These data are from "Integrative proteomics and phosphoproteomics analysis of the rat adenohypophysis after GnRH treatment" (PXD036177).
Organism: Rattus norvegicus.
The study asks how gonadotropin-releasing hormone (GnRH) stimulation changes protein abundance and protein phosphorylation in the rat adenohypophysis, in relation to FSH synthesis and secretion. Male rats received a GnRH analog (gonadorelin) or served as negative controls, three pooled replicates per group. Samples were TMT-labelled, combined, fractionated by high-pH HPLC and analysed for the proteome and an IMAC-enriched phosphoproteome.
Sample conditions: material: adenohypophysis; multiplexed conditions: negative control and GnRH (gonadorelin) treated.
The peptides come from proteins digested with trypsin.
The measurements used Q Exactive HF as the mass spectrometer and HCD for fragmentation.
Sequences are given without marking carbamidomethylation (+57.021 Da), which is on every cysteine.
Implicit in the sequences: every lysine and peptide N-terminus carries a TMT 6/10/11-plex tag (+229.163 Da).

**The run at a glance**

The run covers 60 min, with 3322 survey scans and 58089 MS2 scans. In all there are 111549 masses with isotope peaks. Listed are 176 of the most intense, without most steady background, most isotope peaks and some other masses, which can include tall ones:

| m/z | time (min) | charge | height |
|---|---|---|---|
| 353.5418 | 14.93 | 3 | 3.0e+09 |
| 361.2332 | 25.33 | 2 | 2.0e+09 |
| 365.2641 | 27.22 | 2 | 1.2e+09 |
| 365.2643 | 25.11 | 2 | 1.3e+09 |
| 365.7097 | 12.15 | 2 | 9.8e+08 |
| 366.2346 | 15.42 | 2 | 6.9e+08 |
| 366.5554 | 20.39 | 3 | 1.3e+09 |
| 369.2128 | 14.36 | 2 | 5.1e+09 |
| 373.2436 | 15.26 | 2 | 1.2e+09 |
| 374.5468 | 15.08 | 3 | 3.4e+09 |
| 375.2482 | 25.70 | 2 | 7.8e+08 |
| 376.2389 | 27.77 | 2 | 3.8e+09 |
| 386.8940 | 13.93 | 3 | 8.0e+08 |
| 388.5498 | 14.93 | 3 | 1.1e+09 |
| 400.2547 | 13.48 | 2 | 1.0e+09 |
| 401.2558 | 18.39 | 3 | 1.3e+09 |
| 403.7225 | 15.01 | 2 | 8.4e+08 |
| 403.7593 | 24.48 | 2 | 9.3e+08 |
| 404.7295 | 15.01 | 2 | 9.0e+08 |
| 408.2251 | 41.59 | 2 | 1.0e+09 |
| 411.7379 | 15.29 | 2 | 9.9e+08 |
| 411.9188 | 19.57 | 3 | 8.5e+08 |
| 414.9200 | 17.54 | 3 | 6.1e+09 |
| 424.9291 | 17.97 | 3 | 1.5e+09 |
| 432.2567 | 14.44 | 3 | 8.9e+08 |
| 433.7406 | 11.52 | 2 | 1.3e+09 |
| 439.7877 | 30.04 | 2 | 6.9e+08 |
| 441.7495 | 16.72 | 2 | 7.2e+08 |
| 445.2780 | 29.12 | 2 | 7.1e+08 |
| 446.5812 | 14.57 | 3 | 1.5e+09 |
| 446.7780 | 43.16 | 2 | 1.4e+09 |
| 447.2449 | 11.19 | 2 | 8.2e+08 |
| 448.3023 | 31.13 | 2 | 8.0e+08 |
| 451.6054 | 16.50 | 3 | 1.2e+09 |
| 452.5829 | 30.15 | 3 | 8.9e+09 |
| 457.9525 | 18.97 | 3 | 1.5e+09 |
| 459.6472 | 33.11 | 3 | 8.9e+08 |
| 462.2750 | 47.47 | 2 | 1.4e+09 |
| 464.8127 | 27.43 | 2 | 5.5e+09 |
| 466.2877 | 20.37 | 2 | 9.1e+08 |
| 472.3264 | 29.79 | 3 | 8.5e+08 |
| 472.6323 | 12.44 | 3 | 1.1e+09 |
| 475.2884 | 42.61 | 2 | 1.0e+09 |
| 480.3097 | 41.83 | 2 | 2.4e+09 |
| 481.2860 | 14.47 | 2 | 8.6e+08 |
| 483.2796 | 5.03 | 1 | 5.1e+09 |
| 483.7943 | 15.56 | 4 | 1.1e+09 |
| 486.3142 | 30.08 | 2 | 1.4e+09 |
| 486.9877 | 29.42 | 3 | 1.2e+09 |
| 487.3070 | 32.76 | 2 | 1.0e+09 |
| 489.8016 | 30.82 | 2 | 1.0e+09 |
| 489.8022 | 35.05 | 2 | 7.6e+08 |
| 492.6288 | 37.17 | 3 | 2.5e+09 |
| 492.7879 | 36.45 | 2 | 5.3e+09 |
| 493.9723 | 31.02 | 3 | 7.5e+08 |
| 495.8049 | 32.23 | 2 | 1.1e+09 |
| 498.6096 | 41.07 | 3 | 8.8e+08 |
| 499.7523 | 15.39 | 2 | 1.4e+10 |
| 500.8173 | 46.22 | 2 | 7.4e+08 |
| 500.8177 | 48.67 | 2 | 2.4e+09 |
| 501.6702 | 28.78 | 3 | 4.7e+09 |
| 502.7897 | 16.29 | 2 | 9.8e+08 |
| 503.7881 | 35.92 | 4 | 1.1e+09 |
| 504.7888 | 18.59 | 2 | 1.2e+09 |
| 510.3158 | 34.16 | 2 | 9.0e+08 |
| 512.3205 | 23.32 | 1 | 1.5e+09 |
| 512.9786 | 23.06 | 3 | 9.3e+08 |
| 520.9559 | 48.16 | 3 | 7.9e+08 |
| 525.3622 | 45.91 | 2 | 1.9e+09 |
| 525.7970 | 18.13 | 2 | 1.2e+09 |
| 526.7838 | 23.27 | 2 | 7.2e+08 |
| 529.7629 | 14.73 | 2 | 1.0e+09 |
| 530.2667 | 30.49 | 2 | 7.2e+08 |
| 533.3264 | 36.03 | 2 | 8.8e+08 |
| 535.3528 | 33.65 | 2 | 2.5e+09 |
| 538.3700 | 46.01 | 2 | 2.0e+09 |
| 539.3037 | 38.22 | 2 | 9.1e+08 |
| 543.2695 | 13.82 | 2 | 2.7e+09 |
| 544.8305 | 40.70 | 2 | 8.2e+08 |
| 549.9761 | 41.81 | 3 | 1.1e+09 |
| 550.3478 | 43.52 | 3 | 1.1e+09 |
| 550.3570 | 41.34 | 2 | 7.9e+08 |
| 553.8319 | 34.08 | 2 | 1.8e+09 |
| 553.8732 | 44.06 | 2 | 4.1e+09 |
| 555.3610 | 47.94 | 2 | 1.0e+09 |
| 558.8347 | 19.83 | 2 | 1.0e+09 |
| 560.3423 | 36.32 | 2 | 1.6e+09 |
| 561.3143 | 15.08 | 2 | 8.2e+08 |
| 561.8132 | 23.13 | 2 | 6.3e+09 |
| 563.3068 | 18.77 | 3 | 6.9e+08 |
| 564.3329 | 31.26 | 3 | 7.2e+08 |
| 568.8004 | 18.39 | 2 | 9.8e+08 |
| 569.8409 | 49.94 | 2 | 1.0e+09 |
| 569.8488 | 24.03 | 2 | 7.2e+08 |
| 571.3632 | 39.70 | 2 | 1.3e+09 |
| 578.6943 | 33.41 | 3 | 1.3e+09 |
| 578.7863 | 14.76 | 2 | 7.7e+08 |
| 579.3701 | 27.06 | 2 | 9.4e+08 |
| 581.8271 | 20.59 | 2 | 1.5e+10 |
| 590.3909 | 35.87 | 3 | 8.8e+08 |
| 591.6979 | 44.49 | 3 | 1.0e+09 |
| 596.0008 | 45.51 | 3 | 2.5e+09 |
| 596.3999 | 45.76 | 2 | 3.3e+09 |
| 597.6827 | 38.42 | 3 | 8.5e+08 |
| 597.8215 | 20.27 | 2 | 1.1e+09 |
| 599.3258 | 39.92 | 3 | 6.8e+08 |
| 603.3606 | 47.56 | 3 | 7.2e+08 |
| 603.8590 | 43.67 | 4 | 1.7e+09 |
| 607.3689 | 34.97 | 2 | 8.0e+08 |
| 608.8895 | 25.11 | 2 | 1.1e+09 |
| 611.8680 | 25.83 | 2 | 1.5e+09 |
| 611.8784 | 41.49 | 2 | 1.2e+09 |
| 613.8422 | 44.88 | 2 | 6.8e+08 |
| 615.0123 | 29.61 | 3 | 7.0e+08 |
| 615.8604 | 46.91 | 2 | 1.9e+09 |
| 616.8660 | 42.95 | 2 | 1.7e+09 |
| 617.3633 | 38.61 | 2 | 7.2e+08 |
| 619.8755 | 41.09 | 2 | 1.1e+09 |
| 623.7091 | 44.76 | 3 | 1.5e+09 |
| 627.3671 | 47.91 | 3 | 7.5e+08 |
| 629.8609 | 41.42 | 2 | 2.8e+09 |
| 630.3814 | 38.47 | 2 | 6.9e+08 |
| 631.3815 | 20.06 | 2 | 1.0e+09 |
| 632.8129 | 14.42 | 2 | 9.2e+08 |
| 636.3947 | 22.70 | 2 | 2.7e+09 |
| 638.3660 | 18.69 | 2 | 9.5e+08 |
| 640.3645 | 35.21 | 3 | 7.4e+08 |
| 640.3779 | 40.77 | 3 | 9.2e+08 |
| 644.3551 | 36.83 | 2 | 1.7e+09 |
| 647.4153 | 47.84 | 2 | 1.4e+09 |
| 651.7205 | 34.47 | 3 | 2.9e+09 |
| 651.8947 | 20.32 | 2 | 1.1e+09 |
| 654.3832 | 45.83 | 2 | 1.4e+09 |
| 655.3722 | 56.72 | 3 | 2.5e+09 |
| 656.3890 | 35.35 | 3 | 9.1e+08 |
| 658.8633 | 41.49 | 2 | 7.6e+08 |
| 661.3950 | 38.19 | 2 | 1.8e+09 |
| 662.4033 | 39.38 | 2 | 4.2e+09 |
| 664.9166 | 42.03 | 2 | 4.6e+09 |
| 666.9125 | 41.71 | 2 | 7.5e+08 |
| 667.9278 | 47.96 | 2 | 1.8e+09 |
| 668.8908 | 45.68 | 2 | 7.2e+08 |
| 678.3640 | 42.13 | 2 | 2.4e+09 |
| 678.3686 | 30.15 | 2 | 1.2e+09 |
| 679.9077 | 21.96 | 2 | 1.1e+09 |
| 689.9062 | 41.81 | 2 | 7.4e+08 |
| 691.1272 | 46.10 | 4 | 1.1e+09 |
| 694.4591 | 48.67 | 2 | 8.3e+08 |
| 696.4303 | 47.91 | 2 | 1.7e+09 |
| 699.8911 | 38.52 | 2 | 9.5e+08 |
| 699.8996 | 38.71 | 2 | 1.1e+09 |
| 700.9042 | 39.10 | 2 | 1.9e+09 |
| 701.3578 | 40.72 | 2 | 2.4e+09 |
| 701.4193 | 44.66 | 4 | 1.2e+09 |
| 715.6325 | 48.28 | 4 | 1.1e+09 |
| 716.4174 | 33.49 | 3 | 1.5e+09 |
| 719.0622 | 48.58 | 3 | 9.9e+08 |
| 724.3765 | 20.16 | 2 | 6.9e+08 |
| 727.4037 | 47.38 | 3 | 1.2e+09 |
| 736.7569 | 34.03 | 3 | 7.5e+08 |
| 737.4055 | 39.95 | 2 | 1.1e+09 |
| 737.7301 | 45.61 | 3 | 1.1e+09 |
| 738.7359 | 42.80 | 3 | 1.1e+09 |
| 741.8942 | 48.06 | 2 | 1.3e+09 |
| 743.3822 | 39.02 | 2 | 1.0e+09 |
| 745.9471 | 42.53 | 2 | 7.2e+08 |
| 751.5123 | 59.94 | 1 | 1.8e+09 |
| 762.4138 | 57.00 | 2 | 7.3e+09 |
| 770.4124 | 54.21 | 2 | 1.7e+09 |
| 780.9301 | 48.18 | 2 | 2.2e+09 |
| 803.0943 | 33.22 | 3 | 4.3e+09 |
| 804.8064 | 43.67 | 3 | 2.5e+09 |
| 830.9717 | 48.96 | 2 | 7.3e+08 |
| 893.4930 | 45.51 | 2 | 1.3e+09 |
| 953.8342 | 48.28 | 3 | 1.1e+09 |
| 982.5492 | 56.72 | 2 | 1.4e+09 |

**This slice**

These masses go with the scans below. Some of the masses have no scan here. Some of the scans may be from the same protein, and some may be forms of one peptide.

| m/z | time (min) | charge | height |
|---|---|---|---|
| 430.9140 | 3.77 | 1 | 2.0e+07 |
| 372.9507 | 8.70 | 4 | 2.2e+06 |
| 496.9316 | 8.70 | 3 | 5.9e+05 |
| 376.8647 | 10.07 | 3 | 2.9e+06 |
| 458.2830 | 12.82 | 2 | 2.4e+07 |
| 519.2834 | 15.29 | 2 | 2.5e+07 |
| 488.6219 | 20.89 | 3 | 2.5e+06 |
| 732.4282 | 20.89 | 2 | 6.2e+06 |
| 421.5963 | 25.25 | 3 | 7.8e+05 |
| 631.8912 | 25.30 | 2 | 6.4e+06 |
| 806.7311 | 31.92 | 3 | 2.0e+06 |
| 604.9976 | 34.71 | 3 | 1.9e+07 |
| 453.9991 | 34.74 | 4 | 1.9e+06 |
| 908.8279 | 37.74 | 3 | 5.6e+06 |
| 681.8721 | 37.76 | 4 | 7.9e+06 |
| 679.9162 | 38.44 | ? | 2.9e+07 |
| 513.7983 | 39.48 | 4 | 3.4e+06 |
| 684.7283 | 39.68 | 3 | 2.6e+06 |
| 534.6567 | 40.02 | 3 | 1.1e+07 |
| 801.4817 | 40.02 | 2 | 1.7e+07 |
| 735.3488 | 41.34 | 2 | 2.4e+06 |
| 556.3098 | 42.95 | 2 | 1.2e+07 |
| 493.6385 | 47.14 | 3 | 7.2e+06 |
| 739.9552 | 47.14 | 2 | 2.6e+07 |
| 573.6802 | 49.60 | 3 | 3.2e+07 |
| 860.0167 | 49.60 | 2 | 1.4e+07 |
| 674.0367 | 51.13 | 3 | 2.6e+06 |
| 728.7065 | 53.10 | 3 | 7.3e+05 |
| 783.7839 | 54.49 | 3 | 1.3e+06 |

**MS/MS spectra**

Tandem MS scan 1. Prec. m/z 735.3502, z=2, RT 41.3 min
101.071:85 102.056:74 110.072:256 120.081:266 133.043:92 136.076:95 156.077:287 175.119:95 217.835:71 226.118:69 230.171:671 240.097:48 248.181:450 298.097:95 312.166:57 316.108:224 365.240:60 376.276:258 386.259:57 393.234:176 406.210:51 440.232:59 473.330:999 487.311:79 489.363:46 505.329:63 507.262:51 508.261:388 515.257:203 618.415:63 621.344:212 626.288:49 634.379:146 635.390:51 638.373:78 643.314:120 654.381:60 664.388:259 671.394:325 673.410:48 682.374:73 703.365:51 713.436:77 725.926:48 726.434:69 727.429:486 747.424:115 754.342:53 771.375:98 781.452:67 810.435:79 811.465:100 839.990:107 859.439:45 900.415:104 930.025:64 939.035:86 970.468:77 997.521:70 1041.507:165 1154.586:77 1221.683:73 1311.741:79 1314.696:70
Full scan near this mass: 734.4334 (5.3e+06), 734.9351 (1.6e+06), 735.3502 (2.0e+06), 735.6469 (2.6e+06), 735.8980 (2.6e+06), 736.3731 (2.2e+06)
Suggested sequence: GFTFQCAICH, 85%
Source protein: WD repeat domain 59 (Wdr59, A0A8I6G9F8)
Fragment assignments: tag ion 230.171, y1 156.077, imm F 120.081, imm H 110.072, y2 316.108, b7 1041.507, y2-H2O 298.097, imm C(cam) 133.043, imm Q 101.071, b5 810.435, b6 970.468, b8 1154.586, b4 682.374, a4 654.381

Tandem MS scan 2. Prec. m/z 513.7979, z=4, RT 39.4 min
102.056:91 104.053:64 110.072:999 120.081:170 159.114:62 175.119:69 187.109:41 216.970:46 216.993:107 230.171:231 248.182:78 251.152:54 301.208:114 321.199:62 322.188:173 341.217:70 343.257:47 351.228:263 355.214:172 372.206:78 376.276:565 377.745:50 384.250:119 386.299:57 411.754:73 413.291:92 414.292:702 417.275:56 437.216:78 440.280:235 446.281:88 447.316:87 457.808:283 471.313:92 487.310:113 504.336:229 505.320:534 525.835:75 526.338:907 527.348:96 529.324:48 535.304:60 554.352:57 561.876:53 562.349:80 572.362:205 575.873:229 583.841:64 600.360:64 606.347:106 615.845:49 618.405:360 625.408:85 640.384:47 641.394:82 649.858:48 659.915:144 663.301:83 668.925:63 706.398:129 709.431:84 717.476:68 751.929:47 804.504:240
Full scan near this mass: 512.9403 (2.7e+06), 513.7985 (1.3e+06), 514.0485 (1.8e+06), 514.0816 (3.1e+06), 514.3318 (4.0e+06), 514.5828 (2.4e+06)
Suggested sequence: AGLTHLITM(+15.99)DLHQK, 60%; else AGLTHIITM(+15.99)DLHQK, 35%
Source protein: Phosphoribosyl pyrophosphate synthase-associated protein 2 (Prpsap2, O08618) (or a close relative)
Fragment assignments, assuming the first: imm H 110.072, y1 376.276, b6-H2O 804.504, tag ion 230.171, y2 504.336, b4 572.362, b5++ 355.214, b11++ 706.398, b1 301.208, y2-NH3 487.310, b3 471.313, b5 709.431, y3 641.394, b6++ 411.754, imm M 104.053, y8-CH4SO++ 583.841, y3++ 321.199, b4-H2O 554.352, y4++ 377.745, y8++ 615.845, b10++ 649.858

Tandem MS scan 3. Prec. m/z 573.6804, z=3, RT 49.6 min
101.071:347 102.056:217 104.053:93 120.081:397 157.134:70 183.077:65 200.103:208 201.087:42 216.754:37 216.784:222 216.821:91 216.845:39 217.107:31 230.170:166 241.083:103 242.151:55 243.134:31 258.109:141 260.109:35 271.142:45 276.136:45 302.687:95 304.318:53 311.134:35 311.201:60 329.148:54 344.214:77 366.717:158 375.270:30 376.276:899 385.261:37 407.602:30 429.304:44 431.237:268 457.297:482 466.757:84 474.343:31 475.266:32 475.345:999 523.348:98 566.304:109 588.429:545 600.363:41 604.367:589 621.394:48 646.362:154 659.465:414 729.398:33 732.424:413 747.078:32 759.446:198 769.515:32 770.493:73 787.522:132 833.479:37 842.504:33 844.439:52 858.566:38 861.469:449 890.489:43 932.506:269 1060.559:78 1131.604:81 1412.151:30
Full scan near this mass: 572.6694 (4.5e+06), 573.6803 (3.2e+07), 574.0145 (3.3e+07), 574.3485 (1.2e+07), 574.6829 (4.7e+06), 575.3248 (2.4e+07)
Suggested sequence: NIFQEAQALVK, 99%
Source protein: BAG family molecular chaperone regulator 5 (Bag5, Q5QJC9)
Fragment assignments: y2 475.345, y1 376.276, b3 604.367, y3 588.429, b2 457.297, b5 861.469, y4 659.465, b4 732.424, imm F 120.081, imm Q 101.071, b6 932.506, imm E 102.056, int(AQ) 200.103, tag ion 230.170, int(QE) 258.109, y5 787.522, b8 1131.604, b7 1060.559, b1 344.214, y5-NH3 770.493, int(EA-H2O) 183.077, int(QEA) 329.148, b5-NH3 844.439, int(FQ) 276.136, int(AQA) 271.142, a2 429.304, int(EA) 201.087, y6 858.566, a5 833.479, int(QEA-H2O) 311.134

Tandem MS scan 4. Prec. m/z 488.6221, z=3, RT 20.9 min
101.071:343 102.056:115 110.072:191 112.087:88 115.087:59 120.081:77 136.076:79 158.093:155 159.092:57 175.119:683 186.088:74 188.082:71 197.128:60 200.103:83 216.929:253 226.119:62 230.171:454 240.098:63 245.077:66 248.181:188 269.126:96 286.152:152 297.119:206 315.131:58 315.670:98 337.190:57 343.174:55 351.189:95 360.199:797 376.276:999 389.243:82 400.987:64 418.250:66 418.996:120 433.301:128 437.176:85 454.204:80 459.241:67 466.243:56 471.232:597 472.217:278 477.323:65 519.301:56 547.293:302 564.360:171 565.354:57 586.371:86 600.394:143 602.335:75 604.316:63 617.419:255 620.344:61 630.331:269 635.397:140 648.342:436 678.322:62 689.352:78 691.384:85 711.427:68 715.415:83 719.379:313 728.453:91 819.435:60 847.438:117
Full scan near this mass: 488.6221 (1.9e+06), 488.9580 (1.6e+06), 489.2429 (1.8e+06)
Suggested sequence: STETAQQLK, 99%
Source protein: Wolf-Hirschhorn syndrome candidate 2 (Human) (Nelfa, Q5U2N1)
Fragment assignments: y1 376.276, tag ion 230.171, b4 648.342, imm Q 101.071, b5 719.379, b3 547.293, b4-H2O 630.331, y3 617.419, y3-NH3 600.394, b6 847.438, imm E 102.056, y4-NH3 728.453, a5 691.384, b2 418.250, a4 620.344, a3 519.301

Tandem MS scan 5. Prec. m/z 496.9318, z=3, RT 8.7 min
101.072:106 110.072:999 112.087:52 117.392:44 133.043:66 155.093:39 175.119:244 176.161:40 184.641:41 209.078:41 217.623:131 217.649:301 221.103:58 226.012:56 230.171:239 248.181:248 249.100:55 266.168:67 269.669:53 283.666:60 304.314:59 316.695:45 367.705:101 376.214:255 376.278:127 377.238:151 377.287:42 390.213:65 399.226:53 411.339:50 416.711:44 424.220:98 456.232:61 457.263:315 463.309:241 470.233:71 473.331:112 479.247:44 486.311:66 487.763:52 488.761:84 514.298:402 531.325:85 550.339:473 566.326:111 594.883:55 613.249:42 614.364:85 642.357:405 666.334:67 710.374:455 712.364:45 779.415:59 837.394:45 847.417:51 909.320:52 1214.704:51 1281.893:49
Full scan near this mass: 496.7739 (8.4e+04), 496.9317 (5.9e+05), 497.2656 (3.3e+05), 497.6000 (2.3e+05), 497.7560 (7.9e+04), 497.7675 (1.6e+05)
Suggested sequence: FHQHCSSK, 99%
Source protein: Serine/threonine-protein kinase A-Raf (Araf, P14056)
Fragment assignments: imm H 110.072, y3 550.339, y4 710.374, b3 642.357, b2 514.298, y2 463.309, tag ion 230.171, b1 377.238, y1 376.278, imm Q 101.072, y5++ 424.220, a3 614.364, b5++ 470.233, imm C(cam) 133.043, a2 486.311, b4++ 390.213, b4 779.415, y5 847.417, y6-H2O++ 479.247

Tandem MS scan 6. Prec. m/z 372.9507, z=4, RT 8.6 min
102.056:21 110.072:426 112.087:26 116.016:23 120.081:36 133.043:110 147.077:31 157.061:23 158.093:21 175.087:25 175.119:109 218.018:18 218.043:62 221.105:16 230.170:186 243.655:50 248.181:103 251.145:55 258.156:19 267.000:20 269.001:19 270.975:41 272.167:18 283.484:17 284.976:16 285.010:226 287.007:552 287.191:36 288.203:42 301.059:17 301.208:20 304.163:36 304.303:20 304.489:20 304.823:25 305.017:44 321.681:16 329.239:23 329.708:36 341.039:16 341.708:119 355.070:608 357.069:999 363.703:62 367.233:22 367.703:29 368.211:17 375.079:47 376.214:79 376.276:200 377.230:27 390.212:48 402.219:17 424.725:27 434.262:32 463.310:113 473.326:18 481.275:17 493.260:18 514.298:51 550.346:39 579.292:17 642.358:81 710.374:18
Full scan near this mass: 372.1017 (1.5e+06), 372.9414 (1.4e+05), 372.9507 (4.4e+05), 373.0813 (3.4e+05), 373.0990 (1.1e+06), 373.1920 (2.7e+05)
The same neutral mass as scan 5, in a different charge state and at about the same time. Recurring here: scan 5's b2, b3, b4++, y1, y2, y3 and y4.
Suggested sequence: FHQHCSSK, 99%
Source protein: Serine/threonine-protein kinase A-Raf (Araf, P14056)
Fragment assignments: imm H 110.072, y1 376.276, tag ion 230.170, y2 463.310, imm C(cam) 133.043, b3 642.358, b2 514.298, b4++ 390.212, y3 550.346, imm F 120.081, y4 710.374, b3++ 321.681

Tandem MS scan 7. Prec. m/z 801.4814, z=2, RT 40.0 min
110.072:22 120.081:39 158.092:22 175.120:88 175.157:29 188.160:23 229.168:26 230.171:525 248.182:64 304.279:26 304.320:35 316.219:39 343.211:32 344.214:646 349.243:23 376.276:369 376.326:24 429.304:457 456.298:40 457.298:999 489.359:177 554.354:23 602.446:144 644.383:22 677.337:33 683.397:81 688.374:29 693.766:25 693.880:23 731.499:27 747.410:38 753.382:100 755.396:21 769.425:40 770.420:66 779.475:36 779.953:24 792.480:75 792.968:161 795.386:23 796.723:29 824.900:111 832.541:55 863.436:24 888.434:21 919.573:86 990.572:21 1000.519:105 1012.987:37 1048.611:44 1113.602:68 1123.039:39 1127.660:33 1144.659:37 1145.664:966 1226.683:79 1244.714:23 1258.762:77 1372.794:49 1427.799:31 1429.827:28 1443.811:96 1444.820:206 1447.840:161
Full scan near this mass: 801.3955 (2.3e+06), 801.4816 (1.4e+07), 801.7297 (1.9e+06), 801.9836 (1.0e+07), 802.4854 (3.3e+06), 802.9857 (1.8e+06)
Suggested sequence: NIPESTEILK, 99%
Source protein: Proteasome assembly chaperone 1 (Psmg1, A0A8I6A4K6)
Fragment assignments: b2 457.298, y8 1145.664, b1 344.214, tag ion 230.171, a2 429.304, y1 376.276, y2 489.359, prec-NH3++ 792.968, y3 602.446, b7 1000.519, y6 919.573, b4 683.397, b9 1226.683, y9 1258.762, prec-H2O++ 792.480, b8 1113.602, b5 770.420, y5 832.541, y7 1048.611, a1 316.219, y8-H2O 1127.660, y4 731.499, b3 554.354

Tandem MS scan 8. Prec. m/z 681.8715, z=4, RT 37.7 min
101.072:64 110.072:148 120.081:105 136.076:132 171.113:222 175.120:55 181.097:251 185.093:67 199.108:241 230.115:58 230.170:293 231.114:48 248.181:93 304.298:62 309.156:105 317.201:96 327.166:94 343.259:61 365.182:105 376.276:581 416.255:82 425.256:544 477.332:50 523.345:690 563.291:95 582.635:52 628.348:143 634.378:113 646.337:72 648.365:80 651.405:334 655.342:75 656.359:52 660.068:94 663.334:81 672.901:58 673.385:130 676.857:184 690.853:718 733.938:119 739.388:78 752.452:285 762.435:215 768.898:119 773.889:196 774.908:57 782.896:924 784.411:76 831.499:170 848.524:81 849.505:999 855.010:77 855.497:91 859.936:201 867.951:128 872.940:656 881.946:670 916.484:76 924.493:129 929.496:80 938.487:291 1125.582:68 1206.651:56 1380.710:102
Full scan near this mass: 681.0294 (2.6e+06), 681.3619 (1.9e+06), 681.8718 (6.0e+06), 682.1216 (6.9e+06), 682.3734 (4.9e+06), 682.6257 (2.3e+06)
Suggested sequence: EASRPPEEPSAPSPTLPTQFK, 99%
Source protein: Wolf-Hirschhorn syndrome candidate 2 (Human) (Nelfa, Q5U2N1)
Fragment assignments: y5 849.505, b13++ 782.896, b11++ 690.853, y2 523.345, b15++ 881.946, b15-H2O++ 872.940, y1 376.276, y5++ 425.256, y3 651.405, tag ion 230.170, b16++ 938.487, y4 752.452, int(PT-H2O) 181.097, int(PT) 199.108, int(PT-CO) 171.113, b13-H2O++ 773.889, y5-H2O 831.499, b4 673.385, y3-NH3 634.378, int(PTQ-H2O) 309.156, imm F 120.081, b11 1380.710, b8++ 563.291, int(PTQ) 327.166, y5-H2O++ 416.255, y15++ 929.496, b8 1125.582, int(PS) 185.093, imm Q 101.072, int(TQ) 230.115, b4-NH3 656.359

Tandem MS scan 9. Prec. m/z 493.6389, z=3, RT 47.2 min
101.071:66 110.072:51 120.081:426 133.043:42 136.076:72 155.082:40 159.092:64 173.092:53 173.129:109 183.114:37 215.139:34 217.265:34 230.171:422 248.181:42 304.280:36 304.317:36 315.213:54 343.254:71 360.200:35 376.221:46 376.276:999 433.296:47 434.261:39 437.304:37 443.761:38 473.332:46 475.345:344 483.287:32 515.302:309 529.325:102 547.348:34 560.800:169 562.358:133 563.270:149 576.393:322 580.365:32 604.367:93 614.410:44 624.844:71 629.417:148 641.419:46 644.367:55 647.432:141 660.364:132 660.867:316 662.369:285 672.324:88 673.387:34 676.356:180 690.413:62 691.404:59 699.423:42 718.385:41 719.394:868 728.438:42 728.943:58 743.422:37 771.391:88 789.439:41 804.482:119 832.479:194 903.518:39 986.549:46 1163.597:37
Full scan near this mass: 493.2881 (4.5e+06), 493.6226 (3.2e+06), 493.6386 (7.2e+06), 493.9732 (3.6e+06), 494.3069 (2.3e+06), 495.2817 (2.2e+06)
Suggested sequence: IGDFGLATVK, 99%
Source protein: Serine/threonine-protein kinase A-Raf (Araf, P14056) (or a close relative)
Fragment assignments: y1 376.276, b5 719.394, imm F 120.081, tag ion 230.171, y2 475.345, y3 576.393, b3 515.302, b4 662.369, b6 832.479, y4-H2O 629.417, y4 647.432, a6 804.482, b1 343.254, b4-H2O 644.367, y4-H2O++ 315.213, int(AT) 173.092, b8-H2O 986.549, int(AT-H2O) 155.082, b7 903.518

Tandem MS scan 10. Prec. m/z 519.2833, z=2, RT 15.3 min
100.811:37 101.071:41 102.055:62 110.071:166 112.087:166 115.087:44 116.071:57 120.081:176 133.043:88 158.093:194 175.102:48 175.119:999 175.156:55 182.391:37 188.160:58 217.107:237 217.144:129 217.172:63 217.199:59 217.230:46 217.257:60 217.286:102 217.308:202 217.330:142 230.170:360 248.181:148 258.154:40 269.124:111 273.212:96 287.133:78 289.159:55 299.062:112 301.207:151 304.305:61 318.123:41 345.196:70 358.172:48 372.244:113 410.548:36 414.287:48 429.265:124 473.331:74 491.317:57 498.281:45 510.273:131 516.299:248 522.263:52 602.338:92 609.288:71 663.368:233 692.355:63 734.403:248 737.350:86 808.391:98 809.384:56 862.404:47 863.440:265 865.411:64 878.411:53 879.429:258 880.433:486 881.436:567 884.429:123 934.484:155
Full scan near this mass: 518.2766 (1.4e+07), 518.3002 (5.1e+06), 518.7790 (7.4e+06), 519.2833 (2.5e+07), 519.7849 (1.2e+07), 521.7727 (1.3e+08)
Suggested sequence: AQSFAER, 99%
Source protein: Phosphoribosyl pyrophosphate synthase-associated protein 2 (Prpsap2, O08618)
Fragment assignments: y1 175.119, tag ion 230.170, b6 863.440, b5 734.403, b3 516.299, b4 663.368, y1-NH3 158.093, imm F 120.081, imm R-NH3 112.087, b1 301.207, prec-H2O++ 510.273, b2 429.265, a1 273.212, y6 737.350, y2-NH3 287.133, y5 609.288, imm E 102.055, y4 522.263, y3-NH3 358.172, b3-H2O 498.281, imm Q 101.071

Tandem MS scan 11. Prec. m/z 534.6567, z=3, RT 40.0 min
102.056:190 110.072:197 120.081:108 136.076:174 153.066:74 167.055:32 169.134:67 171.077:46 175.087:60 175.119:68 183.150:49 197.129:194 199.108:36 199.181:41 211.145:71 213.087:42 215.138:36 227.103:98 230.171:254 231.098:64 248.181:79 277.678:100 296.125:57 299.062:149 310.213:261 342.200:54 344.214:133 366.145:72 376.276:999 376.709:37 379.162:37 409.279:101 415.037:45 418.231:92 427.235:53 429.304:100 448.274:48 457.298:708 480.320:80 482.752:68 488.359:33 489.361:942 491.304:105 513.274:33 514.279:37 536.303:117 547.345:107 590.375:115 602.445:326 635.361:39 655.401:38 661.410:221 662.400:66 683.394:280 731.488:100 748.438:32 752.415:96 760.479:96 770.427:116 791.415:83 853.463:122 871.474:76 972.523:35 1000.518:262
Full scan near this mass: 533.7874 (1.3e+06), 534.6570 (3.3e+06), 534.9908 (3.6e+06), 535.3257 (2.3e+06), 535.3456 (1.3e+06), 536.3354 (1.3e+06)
The same neutral mass as scan 7, at another charge and at about the same time. Shared peaks include scan 7's b2, b4, b5, b7, y1, y2, y3 and y4.
Suggested sequence: NIPESTEILK, 99%
Source protein: Proteasome assembly chaperone 1 (Psmg1, A0A8I6A4K6)
Fragment assignments: y1 376.276, y2 489.361, b2 457.298, y3 602.445, b4 683.394, b7 1000.518, tag ion 230.171, imm E 102.056, b1 344.214, b6-H2O 853.463, b5 770.427, a2 429.304, y4 731.488, int(PE) 227.103, b5-H2O 752.415, b6 871.474, int(IP) 211.145, int(TE) 231.098, int(IP-CO) 183.150, int(TE-H2O) 213.087, a4 655.401, int(PE-CO) 199.108, a7 972.523

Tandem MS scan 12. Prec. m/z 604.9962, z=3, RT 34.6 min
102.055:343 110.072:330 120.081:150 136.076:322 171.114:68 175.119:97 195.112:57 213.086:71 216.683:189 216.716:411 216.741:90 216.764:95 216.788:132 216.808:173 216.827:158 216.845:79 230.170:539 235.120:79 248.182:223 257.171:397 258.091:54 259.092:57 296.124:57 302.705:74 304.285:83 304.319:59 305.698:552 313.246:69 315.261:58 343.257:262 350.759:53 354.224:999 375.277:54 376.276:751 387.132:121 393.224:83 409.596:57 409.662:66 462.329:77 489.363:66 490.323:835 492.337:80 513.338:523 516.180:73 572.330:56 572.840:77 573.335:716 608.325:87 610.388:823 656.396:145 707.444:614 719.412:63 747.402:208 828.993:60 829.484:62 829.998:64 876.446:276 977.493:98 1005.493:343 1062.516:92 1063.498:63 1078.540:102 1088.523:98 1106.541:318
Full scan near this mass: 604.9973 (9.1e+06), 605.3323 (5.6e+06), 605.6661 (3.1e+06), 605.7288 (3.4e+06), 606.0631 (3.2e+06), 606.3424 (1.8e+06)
Suggested sequence: LFPCEETPPHK, 99%
Source protein: BAG family molecular chaperone regulator 5 (Bag5, Q5QJC9)
Fragment assignments: y4++ 354.224, b2 490.323, y3 610.388, y1 376.276, y4 707.444, y3++ 305.698, tag ion 230.170, y2 513.338, y2++ 257.171, b6 1005.493, imm E 102.055, imm H 110.072, b7 1106.541, b5 876.446, b1 343.257, b4 747.402, imm F 120.081, int(PCE) 387.132, a7 1078.540, a6 977.493, b7-H2O 1088.523, int(PH) 235.120, a2 462.329, int(PCEE) 516.180, a4 719.412, a1 315.261, int(EE) 259.092, int(PP) 195.112, int(PC) 258.091

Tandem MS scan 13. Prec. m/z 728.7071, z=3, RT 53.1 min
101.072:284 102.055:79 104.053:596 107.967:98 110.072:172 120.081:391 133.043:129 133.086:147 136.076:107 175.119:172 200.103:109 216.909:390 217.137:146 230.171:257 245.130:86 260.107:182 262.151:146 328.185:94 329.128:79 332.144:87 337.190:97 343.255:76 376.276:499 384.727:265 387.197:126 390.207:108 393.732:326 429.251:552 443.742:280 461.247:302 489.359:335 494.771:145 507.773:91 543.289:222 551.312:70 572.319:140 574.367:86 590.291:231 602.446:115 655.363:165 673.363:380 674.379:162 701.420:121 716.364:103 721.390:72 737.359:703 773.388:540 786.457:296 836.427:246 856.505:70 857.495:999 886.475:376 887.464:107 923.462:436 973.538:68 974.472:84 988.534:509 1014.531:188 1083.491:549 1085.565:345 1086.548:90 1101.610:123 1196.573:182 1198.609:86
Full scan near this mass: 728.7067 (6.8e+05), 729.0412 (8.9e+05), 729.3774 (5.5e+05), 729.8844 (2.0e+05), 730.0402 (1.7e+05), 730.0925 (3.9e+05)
Suggested sequence: DVQTLAMLCSVFEAQSR, 99%
Source protein: WD repeat domain 59 (Wdr59, A0A8I6G9F8)
Fragment assignments: b6 857.495, y6 737.359, imm M 104.053, int(LAML) 429.251, y9 1083.491, b7 988.534, y8 923.462, imm F 120.081, y4 461.247, b5 786.457, imm Q 101.072, tag ion 230.171, y7 836.427, y5 590.291, y10 1196.573, y1 175.119, b4-H2O 655.363, int(ML-CO) 217.137, y2 262.151, b3 572.319, imm C(cam) 133.043, b8 1101.610, int(AQ) 200.103, y3 390.207, int(ML) 245.130, imm E 102.055

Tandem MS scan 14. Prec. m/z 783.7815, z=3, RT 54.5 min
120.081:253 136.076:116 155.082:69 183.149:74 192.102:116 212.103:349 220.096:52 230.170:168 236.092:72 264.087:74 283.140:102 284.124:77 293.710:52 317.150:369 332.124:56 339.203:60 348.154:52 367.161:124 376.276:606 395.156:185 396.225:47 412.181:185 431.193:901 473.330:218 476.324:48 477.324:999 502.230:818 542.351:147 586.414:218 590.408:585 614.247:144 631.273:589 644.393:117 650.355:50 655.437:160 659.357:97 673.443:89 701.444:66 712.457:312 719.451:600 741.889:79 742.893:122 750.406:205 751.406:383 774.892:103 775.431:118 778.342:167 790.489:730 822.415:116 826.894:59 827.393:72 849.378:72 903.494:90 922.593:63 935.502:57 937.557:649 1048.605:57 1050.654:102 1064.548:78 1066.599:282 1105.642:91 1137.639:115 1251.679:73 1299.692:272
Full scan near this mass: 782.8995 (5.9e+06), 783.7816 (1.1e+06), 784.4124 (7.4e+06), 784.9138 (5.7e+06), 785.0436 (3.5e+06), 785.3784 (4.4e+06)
Suggested sequence: GAALLGPLQPGELSELASGLAR, 90%
Source protein: LON peptidase N-terminal domain and ring finger 2 (Lonrf2, D3ZX48)
Fragment assignments: b6 712.457, y13 1299.692, tag ion 230.170, b5 655.437, b4 542.351, b9 1050.654, y9 903.494, b8 922.593, y13++ 650.355
Probable co-eluting peptide: ESVNYLESQQNMFLIPTSFSPLK/4 at m/z 783.42, with y1 376.276, y3 586.414, b4 659.357, y4 673.443, b6 935.502, b7 1064.548, y8 1105.642

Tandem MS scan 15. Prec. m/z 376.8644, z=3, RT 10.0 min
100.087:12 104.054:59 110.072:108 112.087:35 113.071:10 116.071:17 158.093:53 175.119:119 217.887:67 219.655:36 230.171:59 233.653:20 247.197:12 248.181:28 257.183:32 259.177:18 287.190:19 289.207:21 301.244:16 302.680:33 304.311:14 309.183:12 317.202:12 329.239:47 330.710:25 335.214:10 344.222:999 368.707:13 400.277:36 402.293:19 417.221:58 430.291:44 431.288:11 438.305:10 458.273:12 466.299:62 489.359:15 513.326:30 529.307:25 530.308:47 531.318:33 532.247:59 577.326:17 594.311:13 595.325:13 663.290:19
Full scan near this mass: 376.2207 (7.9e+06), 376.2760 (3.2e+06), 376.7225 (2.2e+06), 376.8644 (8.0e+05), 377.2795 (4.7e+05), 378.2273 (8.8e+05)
Suggested sequence: VHMDGGQR, 98%
Source protein: Papilin, proteoglycan-like sulfated glycoprotein (Papln, D3ZD40)
Fragment assignments: y1 175.119, imm H 110.072, b2 466.299, tag ion 230.171, imm M 104.054, y5 532.247, y4 417.221, y1-NH3 158.093, b1 329.239, imm R-NH3 112.087, b2++ 233.653, y6 663.290, a1 301.244, a2 438.305

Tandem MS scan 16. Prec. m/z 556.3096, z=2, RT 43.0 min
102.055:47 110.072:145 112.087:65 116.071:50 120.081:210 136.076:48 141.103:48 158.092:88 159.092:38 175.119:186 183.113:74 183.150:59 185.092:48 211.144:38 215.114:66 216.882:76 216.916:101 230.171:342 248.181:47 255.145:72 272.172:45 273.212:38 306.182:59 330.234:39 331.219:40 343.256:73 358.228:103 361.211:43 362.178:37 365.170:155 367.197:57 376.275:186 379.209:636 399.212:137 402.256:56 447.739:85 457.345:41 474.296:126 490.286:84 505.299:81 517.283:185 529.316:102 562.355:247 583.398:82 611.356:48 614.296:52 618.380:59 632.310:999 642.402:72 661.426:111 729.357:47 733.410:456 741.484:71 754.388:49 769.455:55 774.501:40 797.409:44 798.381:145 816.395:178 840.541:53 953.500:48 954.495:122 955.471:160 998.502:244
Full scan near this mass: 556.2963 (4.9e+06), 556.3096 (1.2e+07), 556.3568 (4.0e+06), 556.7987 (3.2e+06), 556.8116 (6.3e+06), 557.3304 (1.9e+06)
Suggested sequence: QFLDFGR, 95%
Source protein: Protein-serine/threonine kinase (Pdk3, A6IPZ9)
Fragment assignments: y3 379.209, b4 733.410, tag ion 230.171, imm F 120.081, y1 175.119, b1 358.228, y1-NH3 158.092, b2 505.299, y2-NH3 215.114, imm R-NH3 112.087, b3 618.380, y6 754.388, a1 330.234, y3-NH3 362.178
Probable co-eluting peptide: LADIVVPR/2 at m/z 556.36, with y2 272.172, b3 529.316, b4 642.402, y7 769.455, b6 840.541

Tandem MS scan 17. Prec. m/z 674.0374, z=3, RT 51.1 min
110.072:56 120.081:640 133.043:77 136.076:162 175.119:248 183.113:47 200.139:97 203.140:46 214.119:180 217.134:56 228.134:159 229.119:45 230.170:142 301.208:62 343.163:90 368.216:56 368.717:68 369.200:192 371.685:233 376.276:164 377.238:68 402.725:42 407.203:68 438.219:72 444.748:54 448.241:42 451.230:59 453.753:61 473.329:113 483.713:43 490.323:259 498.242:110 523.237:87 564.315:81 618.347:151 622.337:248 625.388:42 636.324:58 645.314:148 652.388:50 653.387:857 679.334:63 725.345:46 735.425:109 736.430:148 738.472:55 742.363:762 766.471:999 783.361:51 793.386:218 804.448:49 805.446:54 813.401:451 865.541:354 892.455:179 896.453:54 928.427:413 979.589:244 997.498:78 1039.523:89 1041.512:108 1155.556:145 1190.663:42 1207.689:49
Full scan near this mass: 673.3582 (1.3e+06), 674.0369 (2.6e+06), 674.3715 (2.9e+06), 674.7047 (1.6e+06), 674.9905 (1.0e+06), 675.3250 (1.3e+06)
Suggested sequence: FLYIVNLDAPFEGHR, 99%
Source protein: WD repeat domain 59 (Wdr59, A0A8I6G9F8)
Fragment assignments: b4 766.471, b3 653.387, y6 742.363, imm F 120.081, y7 813.401, y8 928.427, b5 865.541, b2 490.323, y1 175.119, b6 979.589, y6++ 371.685, y3 369.200, int(VN) 214.119, imm Y 136.076, int(NL) 228.134, y5 645.314, y10 1155.556, tag ion 230.170, y4 498.242, y9 1041.512, int(NL-CO) 200.139, int(NLD) 343.163, b1 377.238, y7++ 407.203, imm H 110.072, a4 738.472, b8 1207.689, int(LD) 229.119, a3 625.388, b8-NH3 1190.663

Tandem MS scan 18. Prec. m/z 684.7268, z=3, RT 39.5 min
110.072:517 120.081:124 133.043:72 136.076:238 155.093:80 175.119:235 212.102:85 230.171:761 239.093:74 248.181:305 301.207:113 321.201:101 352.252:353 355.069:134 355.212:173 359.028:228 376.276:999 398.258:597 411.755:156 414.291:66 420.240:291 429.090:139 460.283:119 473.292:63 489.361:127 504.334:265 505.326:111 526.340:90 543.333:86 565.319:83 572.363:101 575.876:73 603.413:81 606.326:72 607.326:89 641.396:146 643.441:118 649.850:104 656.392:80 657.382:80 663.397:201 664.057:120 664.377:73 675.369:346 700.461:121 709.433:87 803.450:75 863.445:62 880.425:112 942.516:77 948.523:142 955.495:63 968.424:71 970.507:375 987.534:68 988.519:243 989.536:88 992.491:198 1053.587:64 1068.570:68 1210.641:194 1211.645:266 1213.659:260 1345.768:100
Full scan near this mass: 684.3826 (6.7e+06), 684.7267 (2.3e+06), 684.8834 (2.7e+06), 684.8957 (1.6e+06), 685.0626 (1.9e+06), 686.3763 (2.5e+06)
Suggested sequence: AGLTHLITM(+15.99)DLHQK, 60%; else AGLTHIITM(+15.99)DLHQK, 35%
Source protein: Phosphoribosyl pyrophosphate synthase-associated protein 2 (Prpsap2, O08618) (or a close relative)
Fragment assignments, assuming the first: y1 376.276, tag ion 230.171, imm H 110.072, y2 504.334, y8-NH3 1213.659, prec-CH4SO+++ 663.397, b5++ 355.212, b6++ 411.755, y3 641.396, b1 301.207, b10++ 649.850, y3++ 321.201, b4 572.363, y8-NH3++ 607.326, b5 709.433, y7-CH4SO 1053.587

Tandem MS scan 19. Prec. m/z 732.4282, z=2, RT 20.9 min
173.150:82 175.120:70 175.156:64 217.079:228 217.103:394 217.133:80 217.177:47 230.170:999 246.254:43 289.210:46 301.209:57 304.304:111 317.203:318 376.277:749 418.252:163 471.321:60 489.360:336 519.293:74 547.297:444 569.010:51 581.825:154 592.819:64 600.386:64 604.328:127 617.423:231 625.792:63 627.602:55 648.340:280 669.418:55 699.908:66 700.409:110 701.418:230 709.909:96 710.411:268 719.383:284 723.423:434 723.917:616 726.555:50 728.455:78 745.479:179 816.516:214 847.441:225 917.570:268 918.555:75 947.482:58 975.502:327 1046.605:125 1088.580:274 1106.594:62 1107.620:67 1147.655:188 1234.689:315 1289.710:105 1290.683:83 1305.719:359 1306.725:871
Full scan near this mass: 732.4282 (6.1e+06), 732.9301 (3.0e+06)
The same neutral mass as scan 4, at another charge and at about the same time. The peaks in common include that scan's b2, b3, b4, b5, b6, y1 and y3.
Suggested sequence: STETAQQLK, 99%
Source protein: Wolf-Hirschhorn syndrome candidate 2 (Human) (Nelfa, Q5U2N1)
Fragment assignments: tag ion 230.170, y1 376.277, prec-NH3++ 723.917, b3 547.297, prec-H2O++ 723.423, y2 489.360, b7 975.502, b1 317.203, b5 719.383, b4 648.340, b8 1088.580, y6 917.570, y3 617.423, b6 847.441, y5 816.516, y8 1147.655, y4 745.479, b2 418.252, y7 1046.605, y4-NH3 728.455, a3 519.293, y3-NH3 600.386, a1 289.210

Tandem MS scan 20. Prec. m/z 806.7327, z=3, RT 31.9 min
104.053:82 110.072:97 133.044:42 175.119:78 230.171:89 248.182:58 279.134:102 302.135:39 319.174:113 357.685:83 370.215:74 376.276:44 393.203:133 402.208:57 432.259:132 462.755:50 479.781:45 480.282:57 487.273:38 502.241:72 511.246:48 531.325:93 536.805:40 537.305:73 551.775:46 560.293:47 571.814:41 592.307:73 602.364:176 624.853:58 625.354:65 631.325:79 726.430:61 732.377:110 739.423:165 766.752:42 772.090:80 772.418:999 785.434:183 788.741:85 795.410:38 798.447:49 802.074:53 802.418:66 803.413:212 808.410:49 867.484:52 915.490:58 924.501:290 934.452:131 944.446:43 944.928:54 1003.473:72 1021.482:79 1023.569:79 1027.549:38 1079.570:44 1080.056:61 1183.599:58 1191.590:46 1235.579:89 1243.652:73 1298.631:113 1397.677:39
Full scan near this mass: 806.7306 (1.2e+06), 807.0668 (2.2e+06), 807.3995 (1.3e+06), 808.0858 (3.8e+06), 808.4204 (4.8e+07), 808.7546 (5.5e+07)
Suggested sequence: DSQATAMSVDCVGQHAVLSGR, 99%
Source protein: WD repeat domain 59 (Wdr59, A0A8I6G9F8)
Fragment assignments: y9 924.501, b6 803.413, y6 602.364, y7 739.423, y4 432.259, b7 934.452, y3 319.174, y12 1298.631, b5 732.377, imm H 110.072, y5 531.325, b10 1235.579, tag ion 230.171, imm M 104.053, y10 1023.569, b8 1021.482, b4 631.325, y1 175.119, y7++ 370.215, y11++ 592.307, b8-H2O 1003.473, y11 1183.599, y8 867.484, y9++ 462.755, b3 560.293, b16++ 944.446, imm C(cam) 133.044, int(SVD) 302.135

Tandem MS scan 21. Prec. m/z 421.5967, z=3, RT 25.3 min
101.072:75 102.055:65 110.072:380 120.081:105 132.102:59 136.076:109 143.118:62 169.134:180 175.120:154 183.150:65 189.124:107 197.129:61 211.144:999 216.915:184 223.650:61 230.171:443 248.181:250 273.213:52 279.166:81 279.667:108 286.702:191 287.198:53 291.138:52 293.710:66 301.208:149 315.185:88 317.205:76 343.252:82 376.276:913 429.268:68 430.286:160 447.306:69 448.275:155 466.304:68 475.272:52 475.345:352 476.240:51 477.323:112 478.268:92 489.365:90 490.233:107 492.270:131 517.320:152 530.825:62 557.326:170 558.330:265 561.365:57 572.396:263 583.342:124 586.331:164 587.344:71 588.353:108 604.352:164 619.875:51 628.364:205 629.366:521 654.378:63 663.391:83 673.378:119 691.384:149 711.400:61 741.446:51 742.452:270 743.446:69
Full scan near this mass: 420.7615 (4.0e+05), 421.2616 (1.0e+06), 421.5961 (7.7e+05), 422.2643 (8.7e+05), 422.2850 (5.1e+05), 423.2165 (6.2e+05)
Suggested sequence: SLSSSPVK, 99%
Source protein: CDC42 effector protein (Rho GTPase binding) 4 (Predicted), isoform CRA_a (Cdc42ep4, A0A8I5Y758)
Fragment assignments: y1 376.276, tag ion 230.171, y2 475.345, y3 572.396, y3++ 286.702, b4 604.352, b2 430.286, b3 517.320, b5 691.384, b5-H2O 673.378, a5 663.391, b1 317.205

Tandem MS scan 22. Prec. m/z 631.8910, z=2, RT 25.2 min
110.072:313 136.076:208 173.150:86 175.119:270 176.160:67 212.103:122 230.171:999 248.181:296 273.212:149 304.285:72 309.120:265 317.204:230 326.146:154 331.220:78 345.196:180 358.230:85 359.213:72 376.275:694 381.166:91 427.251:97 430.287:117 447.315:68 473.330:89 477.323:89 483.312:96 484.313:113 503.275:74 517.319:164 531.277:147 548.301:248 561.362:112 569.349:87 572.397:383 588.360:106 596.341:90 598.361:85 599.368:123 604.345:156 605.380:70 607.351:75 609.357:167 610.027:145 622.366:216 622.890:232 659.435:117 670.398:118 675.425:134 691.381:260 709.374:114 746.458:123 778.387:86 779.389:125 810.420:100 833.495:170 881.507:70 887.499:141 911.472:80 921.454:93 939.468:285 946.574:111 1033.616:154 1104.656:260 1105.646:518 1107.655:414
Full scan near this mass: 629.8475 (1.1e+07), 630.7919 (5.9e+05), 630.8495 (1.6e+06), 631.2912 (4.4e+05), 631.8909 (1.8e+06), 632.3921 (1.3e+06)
The same neutral mass as scan 21, at another charge and at about the same time. Shared peaks include that scan's b1, b2, b3, b4, b5, y1 and y3.
Suggested sequence: SLSSSPVK, 99%
Source protein: CDC42 effector protein (Rho GTPase binding) 4 (Predicted), isoform CRA_a (Cdc42ep4, A0A8I5Y758)
Fragment assignments: tag ion 230.171, y1 376.275, y3 572.397, b5 691.381, prec-H2O++ 622.890, b1 317.204, y6 833.495, b3 517.319, b4 604.345, b7 887.499, y5 746.458, b2 430.287, y4 659.435, y7 946.574

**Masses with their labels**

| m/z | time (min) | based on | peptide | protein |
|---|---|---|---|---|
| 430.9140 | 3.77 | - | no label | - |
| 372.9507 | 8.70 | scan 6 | FHQHCSSK | Araf |
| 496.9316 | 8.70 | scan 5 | FHQHCSSK | Araf |
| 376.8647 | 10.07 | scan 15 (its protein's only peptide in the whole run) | VHMDGGQR | Papln (rests on one peptide) |
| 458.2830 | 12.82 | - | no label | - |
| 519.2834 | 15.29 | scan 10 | AQSFAER | Prpsap2 |
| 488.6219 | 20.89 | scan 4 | STETAQQLK | Nelfa |
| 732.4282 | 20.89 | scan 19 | STETAQQLK | Nelfa |
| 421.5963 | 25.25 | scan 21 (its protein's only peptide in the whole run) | SLSSSPVK | Cdc42ep4 (rests on one peptide) |
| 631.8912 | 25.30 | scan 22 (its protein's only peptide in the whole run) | SLSSSPVK | Cdc42ep4 (rests on one peptide) |
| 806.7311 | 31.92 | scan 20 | DSQATAMSVDCVGQHAVLSGR | Wdr59 |
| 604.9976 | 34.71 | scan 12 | LFPCEETPPHK | Bag5 |
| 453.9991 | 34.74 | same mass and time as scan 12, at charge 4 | LFPCEETPPHK | Bag5 |
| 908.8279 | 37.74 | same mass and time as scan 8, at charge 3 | EASRPPEEPSAPSPTLPTQFK | Nelfa |
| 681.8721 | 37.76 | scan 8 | EASRPPEEPSAPSPTLPTQFK | Nelfa |
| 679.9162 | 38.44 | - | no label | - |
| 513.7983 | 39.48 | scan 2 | AGLTHLITM(+15.99)DLHQK (I or L uncertain) | Prpsap2 (or a close relative) |
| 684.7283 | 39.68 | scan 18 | AGLTHLITM(+15.99)DLHQK (I or L uncertain) | Prpsap2 (or a close relative) |
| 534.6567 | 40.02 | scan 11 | NIPESTEILK | Psmg1 |
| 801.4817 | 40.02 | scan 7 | NIPESTEILK | Psmg1 |
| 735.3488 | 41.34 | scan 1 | GFTFQCAICH | Wdr59 |
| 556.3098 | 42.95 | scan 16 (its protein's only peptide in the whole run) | QFLDFGR | Pdk3 (rests on one peptide) |
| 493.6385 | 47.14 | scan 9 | IGDFGLATVK | Araf (or a close relative) |
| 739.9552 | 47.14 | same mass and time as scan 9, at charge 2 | IGDFGLATVK | Araf (or a close relative) |
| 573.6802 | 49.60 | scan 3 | NIFQEAQALVK | Bag5 |
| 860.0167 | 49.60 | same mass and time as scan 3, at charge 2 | NIFQEAQALVK | Bag5 |
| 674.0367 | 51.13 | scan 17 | FLYIVNLDAPFEGHR | Wdr59 |
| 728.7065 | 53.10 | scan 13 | DVQTLAMLCSVFEAQSR | Wdr59 |
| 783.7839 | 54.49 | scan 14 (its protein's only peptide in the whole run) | GAALLGPLQPGELSELASGLAR | Lonrf2 (rests on one peptide) |

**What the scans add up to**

- Scans 1, 13, 17 and 20: 4 peptides of WD repeat domain 59 (Wdr59, A0A8I6G9F8). These scans cover residues 16-36, 38-52, 767-783 and 948-957 of its 1003 residues.
- Scans 2, 10 and 18: 2 peptides of Phosphoribosyl pyrophosphate synthase-associated protein 2 (Prpsap2, O08618). These scans cover residues 137-150 and 196-202 of its 369 residues. 1 of the peptides could also come from a close relative.
- Scans 3 and 12: 2 peptides of BAG family molecular chaperone regulator 5 (Bag5, Q5QJC9). These scans cover residues 96-106 and 357-367 of its 447 residues.
- Scans 4, 8 and 19: 2 peptides of Wolf-Hirschhorn syndrome candidate 2 (Human) (Nelfa, Q5U2N1). These scans cover residues 182-190 and 351-371 of its 530 residues.
- Scans 5, 6 and 9: 2 peptides of Serine/threonine-protein kinase A-Raf (Araf, P14056). These scans cover residues 132-139 and 443-452 of its 604 residues. 1 of the peptides could also come from a close relative.